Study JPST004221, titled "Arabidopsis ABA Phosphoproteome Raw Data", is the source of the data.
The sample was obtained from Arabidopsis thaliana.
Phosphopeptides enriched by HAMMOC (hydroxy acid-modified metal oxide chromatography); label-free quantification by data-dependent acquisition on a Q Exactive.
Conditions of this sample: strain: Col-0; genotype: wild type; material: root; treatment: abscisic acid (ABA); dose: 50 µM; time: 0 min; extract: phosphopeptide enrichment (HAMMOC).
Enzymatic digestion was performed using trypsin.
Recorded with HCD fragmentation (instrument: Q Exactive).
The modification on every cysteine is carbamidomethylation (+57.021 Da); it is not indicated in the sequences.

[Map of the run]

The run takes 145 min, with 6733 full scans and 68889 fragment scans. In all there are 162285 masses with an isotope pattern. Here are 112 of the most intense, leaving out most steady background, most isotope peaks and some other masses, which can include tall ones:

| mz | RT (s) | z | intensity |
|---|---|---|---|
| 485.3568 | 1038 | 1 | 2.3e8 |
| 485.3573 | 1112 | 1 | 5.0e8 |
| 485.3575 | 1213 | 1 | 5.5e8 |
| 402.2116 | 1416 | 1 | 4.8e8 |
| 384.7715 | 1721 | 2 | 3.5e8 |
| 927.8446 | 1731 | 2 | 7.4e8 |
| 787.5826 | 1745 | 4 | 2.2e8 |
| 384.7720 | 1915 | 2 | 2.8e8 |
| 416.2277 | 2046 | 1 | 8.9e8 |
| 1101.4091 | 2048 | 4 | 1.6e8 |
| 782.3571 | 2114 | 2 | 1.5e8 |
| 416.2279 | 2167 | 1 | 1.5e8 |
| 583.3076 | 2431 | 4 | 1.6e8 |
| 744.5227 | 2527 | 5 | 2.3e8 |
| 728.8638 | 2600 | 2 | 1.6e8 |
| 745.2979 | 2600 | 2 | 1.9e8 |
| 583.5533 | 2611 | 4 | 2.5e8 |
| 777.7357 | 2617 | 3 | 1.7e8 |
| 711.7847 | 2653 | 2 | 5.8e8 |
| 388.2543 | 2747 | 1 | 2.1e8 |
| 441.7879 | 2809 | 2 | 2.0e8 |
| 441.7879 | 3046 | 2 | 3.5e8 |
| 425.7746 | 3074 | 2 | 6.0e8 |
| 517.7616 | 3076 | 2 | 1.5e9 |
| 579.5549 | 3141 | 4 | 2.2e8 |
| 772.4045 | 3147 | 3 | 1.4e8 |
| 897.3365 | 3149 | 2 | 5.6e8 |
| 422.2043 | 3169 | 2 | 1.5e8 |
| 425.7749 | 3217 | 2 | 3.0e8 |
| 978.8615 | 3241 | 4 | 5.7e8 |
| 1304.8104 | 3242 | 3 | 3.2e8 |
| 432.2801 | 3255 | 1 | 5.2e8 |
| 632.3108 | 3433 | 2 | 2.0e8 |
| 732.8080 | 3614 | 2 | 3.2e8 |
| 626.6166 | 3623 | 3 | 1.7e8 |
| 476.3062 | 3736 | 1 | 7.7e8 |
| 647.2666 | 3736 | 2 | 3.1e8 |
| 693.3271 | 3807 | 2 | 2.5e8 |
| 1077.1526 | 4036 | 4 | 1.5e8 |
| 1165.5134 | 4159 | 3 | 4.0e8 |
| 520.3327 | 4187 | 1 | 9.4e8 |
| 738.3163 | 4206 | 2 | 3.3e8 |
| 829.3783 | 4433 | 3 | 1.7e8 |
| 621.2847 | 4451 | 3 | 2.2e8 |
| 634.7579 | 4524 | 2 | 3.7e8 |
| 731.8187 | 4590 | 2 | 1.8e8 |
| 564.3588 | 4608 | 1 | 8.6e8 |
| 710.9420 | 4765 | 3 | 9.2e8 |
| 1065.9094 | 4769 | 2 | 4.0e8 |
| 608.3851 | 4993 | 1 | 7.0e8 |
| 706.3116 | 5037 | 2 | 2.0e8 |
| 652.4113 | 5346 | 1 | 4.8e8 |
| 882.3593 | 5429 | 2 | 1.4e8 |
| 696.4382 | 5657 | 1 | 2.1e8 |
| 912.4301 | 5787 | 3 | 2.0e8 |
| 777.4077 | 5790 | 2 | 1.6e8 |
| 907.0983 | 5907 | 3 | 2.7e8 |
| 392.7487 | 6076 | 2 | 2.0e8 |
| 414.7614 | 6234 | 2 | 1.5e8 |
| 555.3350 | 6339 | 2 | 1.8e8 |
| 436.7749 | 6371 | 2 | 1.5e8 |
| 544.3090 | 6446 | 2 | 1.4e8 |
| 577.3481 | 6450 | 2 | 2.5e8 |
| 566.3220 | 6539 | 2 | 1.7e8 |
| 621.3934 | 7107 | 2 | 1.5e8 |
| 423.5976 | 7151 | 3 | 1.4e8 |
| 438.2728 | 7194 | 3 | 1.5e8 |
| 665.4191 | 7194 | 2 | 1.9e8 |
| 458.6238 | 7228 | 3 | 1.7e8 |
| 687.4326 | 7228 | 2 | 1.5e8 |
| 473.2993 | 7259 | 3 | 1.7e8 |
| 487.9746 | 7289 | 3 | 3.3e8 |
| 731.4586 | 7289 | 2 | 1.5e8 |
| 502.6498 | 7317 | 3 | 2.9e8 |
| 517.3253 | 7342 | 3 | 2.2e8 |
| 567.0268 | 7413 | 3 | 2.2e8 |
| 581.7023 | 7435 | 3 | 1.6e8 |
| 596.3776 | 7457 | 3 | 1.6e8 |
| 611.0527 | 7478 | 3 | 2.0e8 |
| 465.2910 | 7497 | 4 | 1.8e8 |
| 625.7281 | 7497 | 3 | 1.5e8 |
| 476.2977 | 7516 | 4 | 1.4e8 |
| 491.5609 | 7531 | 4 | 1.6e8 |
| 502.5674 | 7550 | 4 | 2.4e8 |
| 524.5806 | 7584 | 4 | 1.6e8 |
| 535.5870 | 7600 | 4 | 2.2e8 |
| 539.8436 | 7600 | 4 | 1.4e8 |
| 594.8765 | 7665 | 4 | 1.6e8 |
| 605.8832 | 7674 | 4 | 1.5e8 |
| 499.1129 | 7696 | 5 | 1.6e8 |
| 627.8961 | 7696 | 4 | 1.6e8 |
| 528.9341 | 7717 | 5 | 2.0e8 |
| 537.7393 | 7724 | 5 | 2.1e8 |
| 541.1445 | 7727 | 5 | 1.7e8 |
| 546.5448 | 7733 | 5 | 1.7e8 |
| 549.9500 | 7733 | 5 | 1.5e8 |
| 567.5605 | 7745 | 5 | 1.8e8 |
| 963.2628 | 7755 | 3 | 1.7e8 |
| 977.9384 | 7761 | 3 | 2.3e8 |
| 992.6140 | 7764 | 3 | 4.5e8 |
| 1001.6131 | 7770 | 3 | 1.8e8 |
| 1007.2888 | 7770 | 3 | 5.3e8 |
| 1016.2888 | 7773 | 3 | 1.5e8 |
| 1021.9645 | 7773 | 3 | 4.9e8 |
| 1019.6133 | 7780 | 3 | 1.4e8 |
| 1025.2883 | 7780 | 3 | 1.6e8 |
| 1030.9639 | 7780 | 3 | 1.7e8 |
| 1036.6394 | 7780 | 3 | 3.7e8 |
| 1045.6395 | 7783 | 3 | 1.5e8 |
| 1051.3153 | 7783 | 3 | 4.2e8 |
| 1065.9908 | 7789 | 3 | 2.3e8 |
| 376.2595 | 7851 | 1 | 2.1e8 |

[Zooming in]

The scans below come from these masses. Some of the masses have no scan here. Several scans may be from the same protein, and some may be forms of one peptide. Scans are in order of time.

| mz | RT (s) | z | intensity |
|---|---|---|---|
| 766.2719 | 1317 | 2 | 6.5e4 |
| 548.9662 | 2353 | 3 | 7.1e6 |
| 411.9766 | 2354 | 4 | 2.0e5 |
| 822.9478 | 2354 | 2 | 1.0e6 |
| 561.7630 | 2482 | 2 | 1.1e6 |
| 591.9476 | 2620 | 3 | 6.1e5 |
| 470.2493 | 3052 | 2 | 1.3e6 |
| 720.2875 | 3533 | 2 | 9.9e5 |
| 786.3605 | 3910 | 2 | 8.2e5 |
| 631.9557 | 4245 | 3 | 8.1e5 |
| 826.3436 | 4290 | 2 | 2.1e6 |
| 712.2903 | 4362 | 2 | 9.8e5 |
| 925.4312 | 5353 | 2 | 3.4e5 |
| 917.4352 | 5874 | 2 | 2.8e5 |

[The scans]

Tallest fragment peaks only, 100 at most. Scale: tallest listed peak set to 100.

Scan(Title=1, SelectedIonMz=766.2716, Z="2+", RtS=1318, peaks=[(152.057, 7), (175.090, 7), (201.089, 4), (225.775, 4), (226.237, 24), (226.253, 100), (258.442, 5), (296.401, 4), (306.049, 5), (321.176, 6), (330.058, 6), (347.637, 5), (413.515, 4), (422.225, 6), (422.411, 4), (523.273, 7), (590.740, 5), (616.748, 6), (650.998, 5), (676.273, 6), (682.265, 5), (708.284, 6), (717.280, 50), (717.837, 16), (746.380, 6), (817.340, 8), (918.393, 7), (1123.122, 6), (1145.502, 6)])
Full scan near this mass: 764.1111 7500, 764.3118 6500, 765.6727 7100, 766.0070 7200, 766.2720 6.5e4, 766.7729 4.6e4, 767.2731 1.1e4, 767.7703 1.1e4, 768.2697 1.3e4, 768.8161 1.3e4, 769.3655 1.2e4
Sequence: AMS(+79.97)DETM(+15.99)M(+15.99)TTSSK
P(correct): 0.85
Lower-ranked matches: nothing close
Source protein: hypothetical protein (AT9943_LOCUS9265, A0A7G2EGF7)
Fragment ions: 717.280 [p-H3PO4 2+] | 817.340 [y7] | 523.273 [y5] | 918.393 [y8] | 175.090 [a2] | 321.176 [y3] | 422.225 [y4]

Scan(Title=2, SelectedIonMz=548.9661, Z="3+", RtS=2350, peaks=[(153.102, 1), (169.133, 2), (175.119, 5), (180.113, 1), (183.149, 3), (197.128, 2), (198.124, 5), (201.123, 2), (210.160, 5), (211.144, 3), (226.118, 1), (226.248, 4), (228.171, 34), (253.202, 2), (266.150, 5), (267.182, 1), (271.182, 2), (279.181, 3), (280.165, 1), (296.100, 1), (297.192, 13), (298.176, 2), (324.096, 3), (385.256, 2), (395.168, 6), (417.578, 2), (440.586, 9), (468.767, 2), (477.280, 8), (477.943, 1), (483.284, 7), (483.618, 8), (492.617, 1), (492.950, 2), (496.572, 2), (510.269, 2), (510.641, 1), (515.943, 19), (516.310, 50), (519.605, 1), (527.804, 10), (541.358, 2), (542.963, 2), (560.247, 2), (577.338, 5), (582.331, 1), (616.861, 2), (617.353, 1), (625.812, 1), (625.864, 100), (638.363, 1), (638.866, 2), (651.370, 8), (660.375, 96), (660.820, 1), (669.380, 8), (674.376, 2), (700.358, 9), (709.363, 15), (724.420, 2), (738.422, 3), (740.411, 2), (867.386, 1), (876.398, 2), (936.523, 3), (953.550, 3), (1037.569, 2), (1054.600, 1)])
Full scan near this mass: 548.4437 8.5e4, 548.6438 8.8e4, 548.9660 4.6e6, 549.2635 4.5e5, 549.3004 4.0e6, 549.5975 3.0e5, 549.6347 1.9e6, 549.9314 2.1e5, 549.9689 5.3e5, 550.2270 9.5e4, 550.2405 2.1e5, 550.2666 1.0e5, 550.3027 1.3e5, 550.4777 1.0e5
Sequence: VKS(+79.97)PVTPVSERPIR
P(correct): 0.99
Lower-ranked matches: nothing close
Source protein: DEK domain-containing chromatin-associated protein 1 (DEK1, Q9SMM8)
Fragment ions: 625.864 [y11 2+] | 660.375 [y12-H3PO4 2+] | 516.310 [p-H3PO4 3+] | 228.171 [b2] | 515.943 [y13 3+] | 709.363 [y12 2+] | 297.192 [b3-H3PO4] | 527.804 [y9 2+] | 700.358 [y12-H2O 2+] | 477.280 [y8 2+] | 395.168 [b3] | 577.338 [y10 2+] | 210.160 [b2-H2O] | 175.119 [y1] | 936.523 [y8-NH3] | 211.144 [b2-NH3] | 953.550 [y8] | 616.861 [y11-H2O 2+] | 724.420 [y13-H3PO4 2+] | 201.123 [internal VT] | 169.133 [internal PV-CO] | 385.256 [y3] | 271.182 [y4 2+] | 197.128 [internal PV] | 740.411 [y6-NH3] | 468.767 [y8-NH3 2+] | 542.963 [p-H2O 3+] | 298.176 [internal PVT] | 417.578 [y11 3+] | 1037.569 [y9-NH3] | 541.358 [y4] | 617.353 [y11-NH3 2+] | 296.100 [internal KS(+79.97)] | 1054.600 [y9] | 280.165 [internal PVT-H2O]

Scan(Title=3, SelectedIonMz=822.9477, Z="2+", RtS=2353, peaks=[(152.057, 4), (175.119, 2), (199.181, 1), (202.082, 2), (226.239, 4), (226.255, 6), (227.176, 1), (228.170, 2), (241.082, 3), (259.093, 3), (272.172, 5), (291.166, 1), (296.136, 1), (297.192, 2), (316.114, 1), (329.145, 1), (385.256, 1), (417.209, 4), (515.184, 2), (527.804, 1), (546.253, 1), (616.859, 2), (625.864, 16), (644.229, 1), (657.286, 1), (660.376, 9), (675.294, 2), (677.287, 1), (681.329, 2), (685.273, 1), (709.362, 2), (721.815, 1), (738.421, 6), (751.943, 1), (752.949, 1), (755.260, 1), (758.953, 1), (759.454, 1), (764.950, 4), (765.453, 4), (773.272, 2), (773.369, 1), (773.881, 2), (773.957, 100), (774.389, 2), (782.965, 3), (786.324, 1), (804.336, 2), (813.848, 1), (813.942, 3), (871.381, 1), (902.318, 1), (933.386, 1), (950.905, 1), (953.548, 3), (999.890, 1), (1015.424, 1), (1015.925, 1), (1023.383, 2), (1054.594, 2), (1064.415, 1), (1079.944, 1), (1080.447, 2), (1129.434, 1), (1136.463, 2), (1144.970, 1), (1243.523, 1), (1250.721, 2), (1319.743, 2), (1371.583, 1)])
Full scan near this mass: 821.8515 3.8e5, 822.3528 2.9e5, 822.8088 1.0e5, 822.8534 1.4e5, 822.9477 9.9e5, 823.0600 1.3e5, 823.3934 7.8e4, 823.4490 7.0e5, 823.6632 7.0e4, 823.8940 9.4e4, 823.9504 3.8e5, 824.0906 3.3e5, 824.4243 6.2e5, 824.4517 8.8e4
The same neutral mass as scan 2, in a different charge state and at about the same time. Shared peaks include that scan's b2, y1, y3, y8, y9, y9 2+, y11 2+ and y12 2+.
Sequence: VKS(+79.97)PVTPVSERPIR
P(correct): 0.90
Lower-ranked matches: nothing close
Source protein: DEK domain-containing chromatin-associated protein 1 (DEK1, Q9SMM8)
Fragment ions: 773.957 [p-H3PO4 2+] | 625.864 [y11 2+] | 660.376 [y12-H3PO4 2+] | 813.942 [p-H2O 2+] | 953.548 [y8] | 228.170 [b2] | 1250.721 [y11] | 175.119 [y1] | 297.192 [b3-H3PO4] | 709.362 [y12 2+] | 616.859 [y11-H2O 2+] | 1319.743 [y12-H3PO4] | 1054.594 [y9] | 385.256 [y3] | 527.804 [y9 2+]

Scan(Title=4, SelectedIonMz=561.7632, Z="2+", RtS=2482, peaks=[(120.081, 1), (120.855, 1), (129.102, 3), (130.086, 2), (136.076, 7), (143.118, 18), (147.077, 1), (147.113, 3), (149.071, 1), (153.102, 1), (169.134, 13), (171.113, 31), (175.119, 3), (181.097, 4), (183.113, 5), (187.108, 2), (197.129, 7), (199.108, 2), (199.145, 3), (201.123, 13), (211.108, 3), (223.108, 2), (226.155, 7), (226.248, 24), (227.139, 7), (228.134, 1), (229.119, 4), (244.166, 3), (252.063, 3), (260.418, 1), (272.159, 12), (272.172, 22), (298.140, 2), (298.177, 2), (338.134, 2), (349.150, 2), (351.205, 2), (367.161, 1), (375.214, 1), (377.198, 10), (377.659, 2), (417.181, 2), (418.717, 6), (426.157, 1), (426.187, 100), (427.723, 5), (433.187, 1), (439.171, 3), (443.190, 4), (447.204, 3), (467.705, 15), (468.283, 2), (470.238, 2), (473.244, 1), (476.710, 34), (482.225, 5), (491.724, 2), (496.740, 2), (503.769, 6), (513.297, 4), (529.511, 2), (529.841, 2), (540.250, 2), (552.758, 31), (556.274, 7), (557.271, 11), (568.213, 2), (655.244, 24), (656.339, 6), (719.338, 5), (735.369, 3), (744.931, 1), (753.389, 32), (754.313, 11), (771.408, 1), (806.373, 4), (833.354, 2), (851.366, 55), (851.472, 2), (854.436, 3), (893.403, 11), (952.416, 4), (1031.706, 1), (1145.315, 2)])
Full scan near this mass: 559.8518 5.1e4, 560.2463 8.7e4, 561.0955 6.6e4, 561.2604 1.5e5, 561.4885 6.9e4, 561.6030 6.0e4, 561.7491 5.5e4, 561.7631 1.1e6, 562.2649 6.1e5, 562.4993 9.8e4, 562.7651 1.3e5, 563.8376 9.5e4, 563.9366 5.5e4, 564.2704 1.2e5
Sequence: GLTPVSES(+79.97)PR
P(correct): 0.99
Lower-ranked matches: nothing close
Source protein: Mechanosensitive ion channel protein 6 (MSL6, Q9SYM1)
Fragment ions: 426.187 [y7 2+] | 476.710 [y8 2+] | 552.758 [p-H2O 2+] | 171.113 [b2] | 655.244 [y5] | 272.172 [y2] | 143.118 [a2] | 467.705 [y8-H2O 2+] | 169.134 [internal PV-CO] | 272.159 [b3] | 754.313 [y6] | 557.271 [y5-H3PO4] | 377.198 [y7-H3PO4 2+] | 197.129 [internal PV] | 656.339 [y6-H3PO4] | 427.723 [y8-H3PO4 2+] | 952.416 [y8] | 181.097 [internal TP-H2O] | 175.119 [y1] | 854.436 [y8-H3PO4] | 244.166 [a3] | 439.171 [y3] | 298.177 [internal TPV] | 351.205 [b4-H2O] | 568.213 [y4] | 417.181 [y7-H2O 2+] | 187.108 [internal VS] | 470.238 [y4-H3PO4] | 199.108 [internal TP] | 468.283 [b5] | 377.659 [y6 2+] | 153.102 [b2-H2O]

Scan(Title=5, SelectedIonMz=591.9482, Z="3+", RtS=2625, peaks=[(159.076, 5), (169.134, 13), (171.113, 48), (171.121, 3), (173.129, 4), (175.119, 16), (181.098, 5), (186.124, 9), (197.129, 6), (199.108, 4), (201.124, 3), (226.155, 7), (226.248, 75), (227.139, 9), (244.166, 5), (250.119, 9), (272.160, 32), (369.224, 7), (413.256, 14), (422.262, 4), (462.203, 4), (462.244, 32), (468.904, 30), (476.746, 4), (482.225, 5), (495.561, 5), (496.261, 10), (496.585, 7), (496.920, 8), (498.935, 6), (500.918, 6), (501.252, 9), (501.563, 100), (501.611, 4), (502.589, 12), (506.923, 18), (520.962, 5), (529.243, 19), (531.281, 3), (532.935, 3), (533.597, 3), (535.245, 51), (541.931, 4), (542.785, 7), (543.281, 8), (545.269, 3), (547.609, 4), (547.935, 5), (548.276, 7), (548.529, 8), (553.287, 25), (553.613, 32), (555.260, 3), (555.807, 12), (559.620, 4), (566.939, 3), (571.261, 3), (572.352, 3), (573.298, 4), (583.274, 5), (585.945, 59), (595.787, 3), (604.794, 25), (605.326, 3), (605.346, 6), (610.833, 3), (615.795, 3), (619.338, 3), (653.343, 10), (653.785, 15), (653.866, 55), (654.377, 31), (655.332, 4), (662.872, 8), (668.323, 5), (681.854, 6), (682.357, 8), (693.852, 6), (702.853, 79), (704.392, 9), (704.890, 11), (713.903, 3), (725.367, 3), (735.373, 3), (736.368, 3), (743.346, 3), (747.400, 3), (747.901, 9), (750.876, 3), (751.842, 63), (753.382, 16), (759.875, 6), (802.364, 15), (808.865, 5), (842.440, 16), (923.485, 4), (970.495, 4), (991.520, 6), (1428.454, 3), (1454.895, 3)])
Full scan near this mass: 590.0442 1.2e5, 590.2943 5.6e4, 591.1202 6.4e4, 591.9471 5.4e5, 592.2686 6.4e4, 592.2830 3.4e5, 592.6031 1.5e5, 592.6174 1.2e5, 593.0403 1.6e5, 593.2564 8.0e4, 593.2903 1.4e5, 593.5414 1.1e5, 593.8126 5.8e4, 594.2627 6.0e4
Against scan 4, this peptide measures about 651.31 Da heavier. Recurring here: that scan's b2, b3 and y1. Moved by the same mass, divided by the ion's charge: that scan's y2 to 923.485 (y7 here), y7 2+ to 751.842 (y12 2+ here), y8 2+ to 802.364 (y13 2+ here).
Sequence: GLTPVSES(+79.97)PRVS(+79.97)TKR
P(correct): 0.60
Lower-ranked matches: GLTPVSES(+79.97)PRVST(+79.97)KR, 0.20; GLTPVS(+79.97)ESPRVS(+79.97)TKR, 0.15; GLTPVS(+79.97)ESPRVST(+79.97)KR, 0.05
Source protein: Mechanosensitive ion channel protein 6 (MSL6, Q9SYM1)
Fragment ions, taking the likeliest candidate: 501.563 [y12 3+] | 702.853 [y12-H3PO4 2+] | 751.842 [y12 2+] | 585.945 [p-H2O 3+] | 535.245 [y13 3+] | 171.113 [b2] | 272.160 [b3] | 462.244 [y7 2+] | 604.794 [y10-H3PO4 2+] | 753.382 [b8-H3PO4] | 175.119 [y1] | 802.364 [y13 2+] | 653.785 [y10 2+] | 413.256 [y7-H3PO4 2+] | 244.166 [a3] | 923.485 [y7] | 571.261 [y4] | 572.352 [y5-H3PO4]

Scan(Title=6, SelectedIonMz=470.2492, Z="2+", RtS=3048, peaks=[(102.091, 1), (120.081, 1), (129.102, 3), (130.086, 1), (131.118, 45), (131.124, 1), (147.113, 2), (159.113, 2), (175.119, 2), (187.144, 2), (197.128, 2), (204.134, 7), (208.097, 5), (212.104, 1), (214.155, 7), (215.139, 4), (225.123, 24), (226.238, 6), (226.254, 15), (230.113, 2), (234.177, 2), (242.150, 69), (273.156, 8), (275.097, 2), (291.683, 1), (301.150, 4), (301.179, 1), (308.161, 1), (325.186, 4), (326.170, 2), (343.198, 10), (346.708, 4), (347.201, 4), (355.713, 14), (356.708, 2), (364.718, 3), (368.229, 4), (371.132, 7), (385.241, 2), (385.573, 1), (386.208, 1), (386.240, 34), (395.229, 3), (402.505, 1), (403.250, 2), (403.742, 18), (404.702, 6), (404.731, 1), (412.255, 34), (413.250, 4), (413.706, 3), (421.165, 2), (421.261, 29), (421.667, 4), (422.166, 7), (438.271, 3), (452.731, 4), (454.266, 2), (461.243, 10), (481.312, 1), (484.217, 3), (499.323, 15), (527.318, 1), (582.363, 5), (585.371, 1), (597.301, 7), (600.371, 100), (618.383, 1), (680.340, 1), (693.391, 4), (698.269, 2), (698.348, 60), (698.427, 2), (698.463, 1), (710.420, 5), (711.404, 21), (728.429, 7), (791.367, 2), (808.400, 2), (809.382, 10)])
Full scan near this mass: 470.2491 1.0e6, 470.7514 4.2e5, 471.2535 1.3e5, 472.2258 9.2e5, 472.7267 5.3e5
Sequence: LQTILS(+79.97)GK
P(correct): 0.99
Lower-ranked matches: nothing close
Source protein: hypothetical protein (AT9943_LOCUS9265, A0A7G2EGF7)
Fragment ions: 600.371 [y6-H3PO4] | 242.150 [b2] | 698.348 [y6] | 386.240 [y4-H3PO4] | 421.261 [p-H3PO4 2+] | 225.123 [b2-NH3] | 499.323 [y5-H3PO4] | 461.243 [p-H2O 2+] | 809.382 [y7-NH3] | 343.198 [b3] | 273.156 [y3-H3PO4] | 728.429 [y7-H3PO4] | 371.132 [y3] | 597.301 [y5] | 214.155 [a2] | 204.134 [y2] | 404.702 [y7-H2O 2+] | 325.186 [b3-H2O] | 215.139 [internal TI] | 484.217 [y4] | 129.102 [y1-H2O] | 413.706 [y7 2+] | 364.718 [y7-H3PO4 2+] | 438.271 [b4-H2O] | 808.400 [y7-H2O] | 197.128 [internal TI-H2O] | 187.144 [internal TI-CO] | 230.113 [internal QT] | 147.113 [y1] | 326.170 [b3-NH3] | 680.340 [y6-H2O] | 212.104 [internal QT-H2O] | 130.086 [y1-NH3]

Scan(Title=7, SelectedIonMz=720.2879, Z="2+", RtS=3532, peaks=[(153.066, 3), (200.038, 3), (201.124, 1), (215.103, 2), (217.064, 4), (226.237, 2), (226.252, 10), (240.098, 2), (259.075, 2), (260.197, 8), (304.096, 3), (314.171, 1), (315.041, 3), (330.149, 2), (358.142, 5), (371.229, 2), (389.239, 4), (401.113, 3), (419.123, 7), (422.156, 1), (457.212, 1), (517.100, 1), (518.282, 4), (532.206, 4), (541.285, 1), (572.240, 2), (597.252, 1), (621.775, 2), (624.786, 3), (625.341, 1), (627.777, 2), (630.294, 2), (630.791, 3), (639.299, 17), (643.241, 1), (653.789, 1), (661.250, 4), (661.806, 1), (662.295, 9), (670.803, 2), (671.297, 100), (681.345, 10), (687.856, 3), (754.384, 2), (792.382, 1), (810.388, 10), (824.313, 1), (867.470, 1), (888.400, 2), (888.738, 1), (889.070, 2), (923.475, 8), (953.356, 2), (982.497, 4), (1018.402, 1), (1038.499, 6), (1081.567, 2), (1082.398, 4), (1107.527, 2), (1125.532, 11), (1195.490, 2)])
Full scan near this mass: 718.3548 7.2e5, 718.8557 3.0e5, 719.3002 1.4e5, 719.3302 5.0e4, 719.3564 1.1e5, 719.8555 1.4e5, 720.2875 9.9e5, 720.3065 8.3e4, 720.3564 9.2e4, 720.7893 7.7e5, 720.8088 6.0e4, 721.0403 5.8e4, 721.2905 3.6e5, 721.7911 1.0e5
Sequence: S(+79.97)M(+15.99)SDLEYEELK
P(correct): 0.99
Lower-ranked matches: nothing close
Source protein: hypothetical protein (AT9943_LOCUS9265, A0A7G2EGF7)
Fragment ions: 671.297 [p-H3PO4 2+] | 1125.532 [y9] | 681.345 [y5] | 810.388 [y6] | 260.197 [y2] | 923.475 [y7] | 419.123 [b4-H3PO4] | 1038.499 [y8] | 1082.398 [b9-H3PO4] | 518.282 [y4] | 661.250 [b6-H3PO4] | 217.064 [b2-H3PO4] | 532.206 [b5-H3PO4] | 389.239 [y3] | 304.096 [b3-H3PO4] | 315.041 [b2] | 627.777 [y10-H2O 2+] | 953.356 [b8-H3PO4] | 1107.527 [y9-H2O] | 371.229 [y3-H2O] | 1195.490 [b10-H3PO4] | 422.156 [internal EYE] | 792.382 [y6-H2O] | 824.313 [b7-H3PO4] | 517.100 [b4]

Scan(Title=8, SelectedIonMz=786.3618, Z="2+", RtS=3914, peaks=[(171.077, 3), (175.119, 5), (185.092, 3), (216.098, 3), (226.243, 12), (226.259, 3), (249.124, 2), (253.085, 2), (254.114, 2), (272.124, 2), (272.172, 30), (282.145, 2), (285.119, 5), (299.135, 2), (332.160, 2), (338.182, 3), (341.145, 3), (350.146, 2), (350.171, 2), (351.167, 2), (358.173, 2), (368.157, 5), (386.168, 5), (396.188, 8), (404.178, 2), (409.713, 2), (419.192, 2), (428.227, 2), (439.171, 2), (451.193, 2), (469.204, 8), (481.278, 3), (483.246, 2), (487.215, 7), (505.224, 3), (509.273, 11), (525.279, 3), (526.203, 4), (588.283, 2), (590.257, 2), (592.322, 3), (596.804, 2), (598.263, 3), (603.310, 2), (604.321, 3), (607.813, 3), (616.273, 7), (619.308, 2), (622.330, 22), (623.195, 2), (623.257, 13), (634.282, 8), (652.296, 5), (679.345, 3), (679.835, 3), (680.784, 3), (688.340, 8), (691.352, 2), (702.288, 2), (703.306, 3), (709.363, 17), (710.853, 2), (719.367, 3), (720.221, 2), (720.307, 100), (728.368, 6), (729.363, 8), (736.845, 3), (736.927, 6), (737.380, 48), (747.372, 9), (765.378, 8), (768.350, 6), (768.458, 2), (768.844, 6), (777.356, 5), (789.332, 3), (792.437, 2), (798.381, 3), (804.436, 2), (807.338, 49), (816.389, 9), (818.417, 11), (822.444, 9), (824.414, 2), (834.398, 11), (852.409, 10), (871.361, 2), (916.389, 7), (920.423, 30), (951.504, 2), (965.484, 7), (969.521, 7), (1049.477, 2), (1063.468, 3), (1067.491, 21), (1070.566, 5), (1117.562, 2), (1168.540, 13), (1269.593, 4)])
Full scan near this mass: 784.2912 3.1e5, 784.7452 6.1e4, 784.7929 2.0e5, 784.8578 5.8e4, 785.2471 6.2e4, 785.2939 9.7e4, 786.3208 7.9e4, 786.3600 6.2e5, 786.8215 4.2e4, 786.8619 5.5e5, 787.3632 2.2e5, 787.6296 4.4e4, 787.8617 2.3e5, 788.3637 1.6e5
Sequence: AGSSTTFLSPPSS(+79.97)PR
P(correct): 0.98
Lower-ranked matches: nothing close
Source protein: At3g06170 (At3g06170, Q494Q0)
Fragment ions: 720.307 [y6] | 807.338 [y7] | 737.380 [a8] | 920.423 [y8] | 272.172 [y2] | 622.330 [y6-H3PO4] | 1067.491 [y9] | 709.363 [y7-H3PO4] | 623.257 [y5] | 1168.540 [y10] | 834.398 [b9-H2O] | 852.409 [b9] | 822.444 [y8-H3PO4] | 747.372 [b8-H2O] | 634.282 [b7-H2O] | 765.378 [b8] | 969.521 [y9-H3PO4] | 487.215 [b6-H2O] | 386.168 [b5-H2O] | 175.119 [y1] | 777.356 [p-H2O 2+] | 285.119 [b4-H2O] | 1070.566 [y10-H3PO4] | 652.296 [b7] | 526.203 [y4] | 1269.593 [y11] | 789.332 [y7-H2O] | 216.098 [b3] | 185.092 [internal SP] | 525.279 [y5-H3PO4] | 505.224 [b6] | 439.171 [y3] | 428.227 [y4-H3PO4] | 404.178 [b5] | 824.414 [a9] | 282.145 [internal SPP] | 249.124 [internal TF] | 332.160 [internal TTF-H2O] | 1049.477 [y9-H2O] | 350.171 [internal TTF]

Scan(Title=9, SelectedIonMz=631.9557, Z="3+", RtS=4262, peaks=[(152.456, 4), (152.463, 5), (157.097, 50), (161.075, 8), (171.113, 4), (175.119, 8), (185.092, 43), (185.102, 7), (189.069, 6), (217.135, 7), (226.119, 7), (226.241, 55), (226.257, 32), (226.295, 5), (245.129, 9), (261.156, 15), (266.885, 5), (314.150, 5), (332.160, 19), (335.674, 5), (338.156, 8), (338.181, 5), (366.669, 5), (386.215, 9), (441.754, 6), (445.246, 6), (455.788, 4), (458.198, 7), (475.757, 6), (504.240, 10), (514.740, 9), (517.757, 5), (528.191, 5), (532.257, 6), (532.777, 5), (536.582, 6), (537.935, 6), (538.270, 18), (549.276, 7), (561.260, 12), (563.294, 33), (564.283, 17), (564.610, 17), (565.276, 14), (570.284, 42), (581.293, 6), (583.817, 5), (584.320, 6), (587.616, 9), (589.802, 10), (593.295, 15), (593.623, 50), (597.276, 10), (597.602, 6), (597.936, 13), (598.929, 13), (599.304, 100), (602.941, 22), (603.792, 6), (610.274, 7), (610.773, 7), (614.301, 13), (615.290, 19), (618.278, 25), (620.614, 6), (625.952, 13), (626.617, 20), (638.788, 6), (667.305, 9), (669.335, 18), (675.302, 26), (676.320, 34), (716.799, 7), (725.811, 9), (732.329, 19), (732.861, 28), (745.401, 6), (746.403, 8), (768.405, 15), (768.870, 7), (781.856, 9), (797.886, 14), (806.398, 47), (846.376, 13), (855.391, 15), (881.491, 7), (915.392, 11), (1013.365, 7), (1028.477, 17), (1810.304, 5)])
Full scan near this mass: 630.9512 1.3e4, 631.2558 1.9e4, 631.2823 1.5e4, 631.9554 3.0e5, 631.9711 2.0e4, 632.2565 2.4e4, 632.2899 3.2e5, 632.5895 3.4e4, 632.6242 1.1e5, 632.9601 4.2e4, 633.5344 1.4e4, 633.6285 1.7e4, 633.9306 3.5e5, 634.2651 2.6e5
Sequence: SPFLSHVLS(+79.97)NGGGGGGENK
P(correct): 0.99
Lower-ranked matches: nothing close
Source protein: Mechanosensitive ion channel protein 6 (MSL6, Q9SYM1)
Fragment ions: 599.304 [p-H3PO4 3+] | 157.097 [a2] | 806.398 [y17-H3PO4 2+] | 185.092 [b2] | 676.320 [y15-H3PO4 2+] | 732.861 [y16-H3PO4 2+] | 675.302 [y8] | 618.278 [y7] | 602.941 [y18 3+] | 732.329 [y9] | 332.160 [b3] | 669.335 [b6] | 1028.477 [y12-H3PO4] | 564.283 [y13-H3PO4 2+] | 768.405 [b7] | 261.156 [y2] | 855.391 [y17 2+] | 846.376 [y10] | 625.952 [p-H2O 3+] | 561.260 [y6] | 915.392 [y11-H3PO4] | 589.802 [b12-H3PO4 2+] | 504.240 [y5] | 245.129 [internal PF] | 514.740 [y12-H3PO4 2+] | 781.856 [y16 2+] | 667.305 [b13 2+] | 338.156 [y8 2+] | 716.799 [y15-NH3 2+] | 610.773 [b11 2+ iso1] | 881.491 [b8] | 458.198 [y11-H3PO4 2+] | 610.274 [b11 2+] | 1013.365 [y11] | 217.135 [internal PF-CO] | 445.246 [b4] | 638.788 [b12 2+] | 475.757 [b9-H3PO4 2+] | 366.669 [y9 2+] | 532.777 [b10-H3PO4 2+] | 314.150 [b3-H2O] | 338.181 [internal LSH]

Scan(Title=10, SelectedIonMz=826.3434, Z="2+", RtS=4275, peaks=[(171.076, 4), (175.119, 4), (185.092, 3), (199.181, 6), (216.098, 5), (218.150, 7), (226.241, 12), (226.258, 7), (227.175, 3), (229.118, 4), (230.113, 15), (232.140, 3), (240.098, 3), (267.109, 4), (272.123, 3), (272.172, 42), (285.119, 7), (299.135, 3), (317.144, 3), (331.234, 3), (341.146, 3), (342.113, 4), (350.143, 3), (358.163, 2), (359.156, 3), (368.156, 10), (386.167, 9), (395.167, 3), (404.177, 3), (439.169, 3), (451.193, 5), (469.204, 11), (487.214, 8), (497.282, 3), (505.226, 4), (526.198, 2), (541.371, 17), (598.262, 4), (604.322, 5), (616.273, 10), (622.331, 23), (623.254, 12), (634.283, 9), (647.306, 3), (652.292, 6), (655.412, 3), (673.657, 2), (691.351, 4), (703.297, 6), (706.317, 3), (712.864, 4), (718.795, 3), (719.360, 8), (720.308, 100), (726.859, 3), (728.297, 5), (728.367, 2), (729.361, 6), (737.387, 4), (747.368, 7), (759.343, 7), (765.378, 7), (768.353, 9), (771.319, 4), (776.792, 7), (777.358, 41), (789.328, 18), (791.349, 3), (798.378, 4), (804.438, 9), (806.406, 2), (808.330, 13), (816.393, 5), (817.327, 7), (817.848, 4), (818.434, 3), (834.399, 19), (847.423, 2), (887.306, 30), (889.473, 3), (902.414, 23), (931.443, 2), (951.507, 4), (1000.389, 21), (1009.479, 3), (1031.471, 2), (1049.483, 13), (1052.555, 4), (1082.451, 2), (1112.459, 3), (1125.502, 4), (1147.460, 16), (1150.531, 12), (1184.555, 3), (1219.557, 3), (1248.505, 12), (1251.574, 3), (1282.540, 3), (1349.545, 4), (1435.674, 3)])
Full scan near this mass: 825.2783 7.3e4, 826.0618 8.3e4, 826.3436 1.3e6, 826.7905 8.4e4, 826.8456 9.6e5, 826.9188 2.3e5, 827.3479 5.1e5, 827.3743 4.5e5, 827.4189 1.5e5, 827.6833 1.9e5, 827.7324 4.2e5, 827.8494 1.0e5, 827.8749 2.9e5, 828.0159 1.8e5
Relative to scan 8, this peptide measures about 79.96 Da heavier. Shared peaks include scan 8's b7, b8, y1, y2, y3, y4, y5 and y6. Moved by the same mass: scan 8's y7 to 887.306, y8 to 1000.389, y9 to 1147.460, y10 to 1248.505, y11 to 1349.545.
Sequence: AGSSTTFLS(+79.97)PPSS(+79.97)PR
P(correct): 0.98
Lower-ranked matches: nothing close
Source protein: At3g06170 (At3g06170, Q494Q0)
Fragment ions: 720.308 [y6] | 272.172 [y2] | 777.358 [p-H3PO4 2+] | 887.306 [y7] | 902.414 [y8-H3PO4] | 622.331 [y6-H3PO4] | 1000.389 [y8] | 834.399 [b9-H3PO4] | 789.328 [y7-H3PO4] | 1147.460 [y9] | 1049.483 [y9-H3PO4] | 1248.505 [y10] | 1150.531 [y10-H3PO4] | 623.254 [y5] | 634.283 [b7-H2O] | 386.167 [b5-H2O] | 487.214 [b6-H2O] | 747.368 [b8-H2O] | 285.119 [b4-H2O] | 765.378 [b8] | 652.292 [b7] | 216.098 [b3] | 505.226 [b6] | 175.119 [y1] | 1349.545 [y11] | 737.387 [a8] | 185.092 [internal PS] | 1282.540 [b13-H3PO4] | 404.177 [b5] | 439.169 [y3] | 395.167 [y7-H3PO4 2+] | 1251.574 [y11-H3PO4] | 718.795 [y12 2+] | 931.443 [b10-H3PO4] | 526.198 [y4]

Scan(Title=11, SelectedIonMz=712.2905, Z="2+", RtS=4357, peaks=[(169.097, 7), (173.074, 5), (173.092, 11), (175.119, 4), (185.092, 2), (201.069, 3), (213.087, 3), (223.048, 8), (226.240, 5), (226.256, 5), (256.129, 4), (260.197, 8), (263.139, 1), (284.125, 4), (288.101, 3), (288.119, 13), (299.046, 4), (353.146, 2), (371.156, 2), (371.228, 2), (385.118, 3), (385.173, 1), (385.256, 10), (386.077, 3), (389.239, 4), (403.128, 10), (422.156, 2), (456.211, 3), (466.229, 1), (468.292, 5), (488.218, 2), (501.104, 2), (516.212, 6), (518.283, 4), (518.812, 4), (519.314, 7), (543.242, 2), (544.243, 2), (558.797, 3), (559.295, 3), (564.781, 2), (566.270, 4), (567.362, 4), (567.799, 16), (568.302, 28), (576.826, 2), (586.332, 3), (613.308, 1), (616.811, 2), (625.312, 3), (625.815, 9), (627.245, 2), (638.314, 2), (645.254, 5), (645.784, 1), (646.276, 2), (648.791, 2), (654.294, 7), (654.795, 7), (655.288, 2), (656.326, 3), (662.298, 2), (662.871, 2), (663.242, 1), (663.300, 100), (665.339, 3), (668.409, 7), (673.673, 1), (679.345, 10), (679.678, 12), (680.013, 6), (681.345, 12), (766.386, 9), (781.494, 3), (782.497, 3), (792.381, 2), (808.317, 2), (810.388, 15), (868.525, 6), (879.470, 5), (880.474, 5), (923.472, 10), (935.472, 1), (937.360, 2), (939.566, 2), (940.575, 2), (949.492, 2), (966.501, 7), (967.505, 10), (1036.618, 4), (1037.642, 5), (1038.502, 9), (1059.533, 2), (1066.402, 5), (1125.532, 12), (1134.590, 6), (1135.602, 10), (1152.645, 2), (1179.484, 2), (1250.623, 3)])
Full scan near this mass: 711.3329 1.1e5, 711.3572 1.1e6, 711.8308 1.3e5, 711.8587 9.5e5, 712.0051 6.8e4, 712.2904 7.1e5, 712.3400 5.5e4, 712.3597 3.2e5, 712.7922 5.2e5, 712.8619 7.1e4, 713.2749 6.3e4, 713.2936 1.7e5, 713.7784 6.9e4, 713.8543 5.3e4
Against scan 7, the neutral mass is about 15.99 Da lighter. The peaks in common include scan 7's y2, y3, y4, y5, y6, y7, y8 and y9. Shifted by that mass: that scan's b2 to 299.046, b4 to 501.104.
Sequence: S(+79.97)MSDLEYEELK
P(correct): 0.99
Lower-ranked matches: nothing close
Source protein: hypothetical protein (AT9943_LOCUS9265, A0A7G2EGF7)
Fragment ions: 663.300 [p-H3PO4 2+] | 810.388 [y6] | 681.345 [y5] | 1125.532 [y9] | 923.472 [y7] | 403.128 [b4-H3PO4] | 1038.502 [y8] | 260.197 [y2] | 516.212 [b5-H3PO4] | 1066.402 [b9-H3PO4] | 645.254 [b6-H3PO4] | 299.046 [b2] | 518.283 [y4] | 389.239 [y3] | 288.101 [b3-H3PO4] | 386.077 [b3] | 201.069 [b2-H3PO4] | 808.317 [b7-H3PO4] | 937.360 [b8-H3PO4] | 792.381 [y6-H2O] | 1179.484 [b10-H3PO4] | 371.228 [y3-H2O] | 501.104 [b4] | 422.156 [internal EYE]

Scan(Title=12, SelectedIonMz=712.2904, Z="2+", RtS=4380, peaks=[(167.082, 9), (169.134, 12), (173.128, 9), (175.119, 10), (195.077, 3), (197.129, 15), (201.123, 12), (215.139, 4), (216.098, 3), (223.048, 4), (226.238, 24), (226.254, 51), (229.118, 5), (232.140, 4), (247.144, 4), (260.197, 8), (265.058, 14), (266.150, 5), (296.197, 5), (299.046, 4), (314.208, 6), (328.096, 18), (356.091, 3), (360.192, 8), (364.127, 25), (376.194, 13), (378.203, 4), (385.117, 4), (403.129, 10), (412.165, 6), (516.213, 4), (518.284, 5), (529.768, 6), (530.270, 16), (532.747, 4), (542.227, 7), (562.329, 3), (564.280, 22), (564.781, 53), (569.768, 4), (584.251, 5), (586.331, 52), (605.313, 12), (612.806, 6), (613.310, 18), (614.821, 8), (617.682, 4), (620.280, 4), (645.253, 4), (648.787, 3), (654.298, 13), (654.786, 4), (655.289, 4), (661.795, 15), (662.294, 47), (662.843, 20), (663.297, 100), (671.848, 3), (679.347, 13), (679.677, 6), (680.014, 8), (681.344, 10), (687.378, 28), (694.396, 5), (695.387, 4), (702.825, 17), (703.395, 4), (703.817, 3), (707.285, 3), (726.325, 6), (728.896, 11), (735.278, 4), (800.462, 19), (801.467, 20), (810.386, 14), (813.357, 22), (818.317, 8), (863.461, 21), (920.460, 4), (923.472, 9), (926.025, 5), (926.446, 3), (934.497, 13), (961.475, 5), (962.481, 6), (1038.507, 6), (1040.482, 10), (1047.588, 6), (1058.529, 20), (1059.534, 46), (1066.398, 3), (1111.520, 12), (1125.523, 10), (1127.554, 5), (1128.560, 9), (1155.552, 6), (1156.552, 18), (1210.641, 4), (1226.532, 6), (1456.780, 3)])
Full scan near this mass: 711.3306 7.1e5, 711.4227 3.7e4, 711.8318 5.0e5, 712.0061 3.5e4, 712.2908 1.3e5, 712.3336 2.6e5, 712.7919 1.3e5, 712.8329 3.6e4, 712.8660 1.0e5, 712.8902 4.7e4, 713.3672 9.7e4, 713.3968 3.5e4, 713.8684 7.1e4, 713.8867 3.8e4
Same precursor as scan 11 and at about the same time. Shared peaks include that scan's b2, y2, y4, y5, y6, y7, y8 and y9.
Sequence: S(+79.97)MSDLEYEELK
P(correct): 0.99
Lower-ranked matches: nothing close
Source protein: hypothetical protein (AT9943_LOCUS9265, A0A7G2EGF7)
Fragment ions: 663.297 [p-H3PO4 2+] | 810.386 [y6] | 1125.523 [y9] | 403.129 [b4-H3PO4] | 681.344 [y5] | 923.472 [y7] | 260.197 [y2] | 1038.507 [y8] | 518.284 [y4] | 620.280 [y10-NH3 2+] | 645.253 [b6-H3PO4] | 299.046 [b2] | 516.213 [b5-H3PO4] | 1066.398 [b9-H3PO4]
Further peaks fit a co-eluting peptide: ITYIAPAGQYSLK/2 at m/z 712.89, with 215.139 [b2] | 378.203 [b3] | 863.461 [y8] | 934.497 [y9] | 1047.588 [y10] | 1210.641 [y11]

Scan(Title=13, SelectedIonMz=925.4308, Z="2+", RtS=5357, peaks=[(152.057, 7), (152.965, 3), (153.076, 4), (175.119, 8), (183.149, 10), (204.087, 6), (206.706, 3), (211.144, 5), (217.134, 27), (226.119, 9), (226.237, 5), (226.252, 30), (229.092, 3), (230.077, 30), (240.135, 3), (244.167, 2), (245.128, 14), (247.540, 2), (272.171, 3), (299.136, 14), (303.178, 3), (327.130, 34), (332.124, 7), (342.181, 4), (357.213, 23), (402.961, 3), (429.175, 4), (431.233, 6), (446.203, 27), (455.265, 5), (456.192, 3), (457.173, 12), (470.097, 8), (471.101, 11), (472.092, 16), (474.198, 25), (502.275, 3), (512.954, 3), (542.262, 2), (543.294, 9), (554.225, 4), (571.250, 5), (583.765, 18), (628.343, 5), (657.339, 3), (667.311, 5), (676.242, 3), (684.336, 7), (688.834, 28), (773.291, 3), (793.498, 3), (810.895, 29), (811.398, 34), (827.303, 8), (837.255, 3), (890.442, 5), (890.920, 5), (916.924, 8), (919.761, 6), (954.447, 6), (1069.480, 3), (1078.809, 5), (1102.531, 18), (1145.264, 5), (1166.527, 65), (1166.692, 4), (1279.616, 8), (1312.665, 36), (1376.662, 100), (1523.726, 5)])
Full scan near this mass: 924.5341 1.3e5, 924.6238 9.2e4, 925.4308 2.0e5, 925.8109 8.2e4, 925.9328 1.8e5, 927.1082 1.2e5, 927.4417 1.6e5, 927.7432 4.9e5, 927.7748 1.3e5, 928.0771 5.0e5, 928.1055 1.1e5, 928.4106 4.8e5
Sequence: DNPFPLPDAYM(+15.99)AAQQR
P(correct): 0.99
Lower-ranked matches: nothing close
Source protein: TBCC domain-containing protein 1 (AXX17_At3g52470, A0A178VHF8)
Fragment ions: 1376.662 [y12] | 1166.527 [y10] | 1312.665 [y12-CH4SO] | 327.130 [b3] | 811.398 [y14 2+ iso1] | 230.077 [b2] | 810.895 [y14 2+] | 688.834 [y12 2+] | 446.203 [a4] | 217.134 [internal PF-CO] | 474.198 [b4] | 1102.531 [y10-CH4SO] | 583.765 [y10 2+] | 299.136 [a3] | 245.128 [internal PF] | 457.173 [b4-NH3] | 183.149 [internal PL-CO] | 1279.616 [y11] | 916.924 [p-NH3 2+] | 175.119 [y1] | 684.336 [b6] | 431.233 [y3] | 954.447 [y8] | 1523.726 [y13] | 455.265 [internal PFPL] | 211.144 [internal PL] | 571.250 [b5] | 667.311 [b6-NH3] | 890.442 [y8-CH4SO] | 554.225 [b5-NH3] | 342.181 [internal PFP] | 1069.480 [y9] | 303.178 [y2] | 456.192 [b4-H2O] | 502.275 [y4]

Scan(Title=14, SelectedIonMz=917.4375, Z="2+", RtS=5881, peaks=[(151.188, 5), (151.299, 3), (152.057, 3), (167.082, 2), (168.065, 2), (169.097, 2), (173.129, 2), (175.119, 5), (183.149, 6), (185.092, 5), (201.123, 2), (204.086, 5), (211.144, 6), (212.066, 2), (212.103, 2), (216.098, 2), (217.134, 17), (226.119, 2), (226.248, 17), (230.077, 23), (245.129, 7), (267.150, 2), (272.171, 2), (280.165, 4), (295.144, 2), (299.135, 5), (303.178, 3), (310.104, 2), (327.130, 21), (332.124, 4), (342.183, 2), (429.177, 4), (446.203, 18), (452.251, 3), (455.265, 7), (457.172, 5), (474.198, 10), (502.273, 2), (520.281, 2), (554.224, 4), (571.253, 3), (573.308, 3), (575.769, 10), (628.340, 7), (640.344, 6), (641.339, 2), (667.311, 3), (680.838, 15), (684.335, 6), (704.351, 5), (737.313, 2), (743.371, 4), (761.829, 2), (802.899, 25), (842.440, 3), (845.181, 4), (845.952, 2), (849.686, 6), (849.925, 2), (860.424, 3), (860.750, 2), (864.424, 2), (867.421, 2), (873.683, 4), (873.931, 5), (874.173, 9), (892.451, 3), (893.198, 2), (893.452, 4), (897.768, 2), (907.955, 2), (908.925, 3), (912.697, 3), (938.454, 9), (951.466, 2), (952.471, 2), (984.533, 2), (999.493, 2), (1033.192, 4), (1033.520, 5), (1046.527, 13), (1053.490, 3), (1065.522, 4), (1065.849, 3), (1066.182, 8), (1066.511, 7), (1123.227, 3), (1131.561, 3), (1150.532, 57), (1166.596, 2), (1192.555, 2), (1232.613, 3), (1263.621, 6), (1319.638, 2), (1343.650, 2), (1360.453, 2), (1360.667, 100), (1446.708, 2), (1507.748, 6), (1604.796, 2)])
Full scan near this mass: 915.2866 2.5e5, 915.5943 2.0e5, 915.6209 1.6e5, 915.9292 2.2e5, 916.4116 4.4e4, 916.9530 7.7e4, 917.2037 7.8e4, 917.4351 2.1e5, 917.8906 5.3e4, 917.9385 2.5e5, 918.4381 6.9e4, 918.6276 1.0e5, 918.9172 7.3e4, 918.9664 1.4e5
Compared with scan 13, this peptide measures about 15.99 Da lighter. Recurring here: that scan's b2, b3, b4, b5, b6, y1, y2 and y4. Shifted by that mass, divided by the ion's charge: that scan's y8 to 938.454, y10 to 1150.532, y10 2+ to 575.769, y11 to 1263.621, y12 to 1360.667.
Sequence: DNPFPLPDAYMAAQQR
P(correct): 0.99
Lower-ranked matches: nothing close
Source protein: TBCC domain-containing protein 1 (AXX17_At3g52470, A0A178VHF8)
Fragment ions: 1360.667 [y12] | 1150.532 [y10] | 802.899 [y14 2+] | 230.077 [b2] | 327.130 [b3] | 446.203 [a4] | 217.134 [internal PF-CO] | 680.838 [y12 2+] | 575.769 [y10 2+] | 474.198 [b4] | 938.454 [y8] | 245.129 [internal PF] | 455.265 [internal PFPL] | 211.144 [internal PL] | 183.149 [internal PL-CO] | 1263.621 [y11] | 684.335 [b6] | 1507.748 [y13] | 457.172 [b4-NH3] | 175.119 [y1] | 704.351 [y6] | 299.135 [a3] | 554.224 [b5-NH3] | 303.178 [y2] | 571.253 [b5] | 908.925 [p-NH3 2+] | 667.311 [b6-NH3] | 573.308 [y5] | 867.421 [y7] | 1343.650 [y12-NH3] | 212.103 [internal NP] | 502.273 [y4] | 1604.796 [y14] | 212.066 [b2-H2O] | 310.104 [b3-NH3] | 342.183 [internal PFP]

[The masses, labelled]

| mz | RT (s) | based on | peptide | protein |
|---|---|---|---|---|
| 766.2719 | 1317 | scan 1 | AMS(+79.97)DETM(+15.99)M(+15.99)TTSSK | hypothetical protein (A0A7G2EGF7) |
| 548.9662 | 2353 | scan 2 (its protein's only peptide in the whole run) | VKS(+79.97)PVTPVSERPIR | DEK1 (rests on one peptide) |
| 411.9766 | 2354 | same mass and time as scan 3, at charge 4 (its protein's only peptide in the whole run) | VKS(+79.97)PVTPVSERPIR | DEK1 (rests on one peptide) |
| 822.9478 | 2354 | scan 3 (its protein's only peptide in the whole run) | VKS(+79.97)PVTPVSERPIR | DEK1 (rests on one peptide) |
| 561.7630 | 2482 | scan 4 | GLTPVSES(+79.97)PR | MSL6 |
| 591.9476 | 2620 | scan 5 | GLTPVSES(+79.97)PRVS(+79.97)TKR (site uncertain) | MSL6 |
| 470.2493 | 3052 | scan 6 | LQTILS(+79.97)GK | hypothetical protein (A0A7G2EGF7) |
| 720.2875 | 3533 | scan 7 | S(+79.97)M(+15.99)SDLEYEELK | hypothetical protein (A0A7G2EGF7) |
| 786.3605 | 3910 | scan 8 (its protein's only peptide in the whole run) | AGSSTTFLSPPSS(+79.97)PR | At3g06170 (Q494Q0) (rests on one peptide) |
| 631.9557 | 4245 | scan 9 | SPFLSHVLS(+79.97)NGGGGGGENK | MSL6 |
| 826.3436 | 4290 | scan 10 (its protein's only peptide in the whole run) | AGSSTTFLS(+79.97)PPSS(+79.97)PR | At3g06170 (Q494Q0) (rests on one peptide) |
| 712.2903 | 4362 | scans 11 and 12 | S(+79.97)MSDLEYEELK | hypothetical protein (A0A7G2EGF7) |
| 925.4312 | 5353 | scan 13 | DNPFPLPDAYM(+15.99)AAQQR | TBCC domain-containing protein 1 (A0A178VHF8) |
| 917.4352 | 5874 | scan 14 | DNPFPLPDAYMAAQQR | TBCC domain-containing protein 1 (A0A178VHF8) |

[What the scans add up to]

- Scans 1, 6, 7, 11 and 12: 3 peptides of hypothetical protein (AT9943_LOCUS9265, A0A7G2EGF7). These scans cover residues 62-74, 102-109 and 146-156 of its 273 residues.
- Scans 4, 5 and 9: 3 peptides of Mechanosensitive ion channel protein 6 (MSL6, Q9SYM1). These scans cover residues 117-131 and 454-472 of its 856 residues.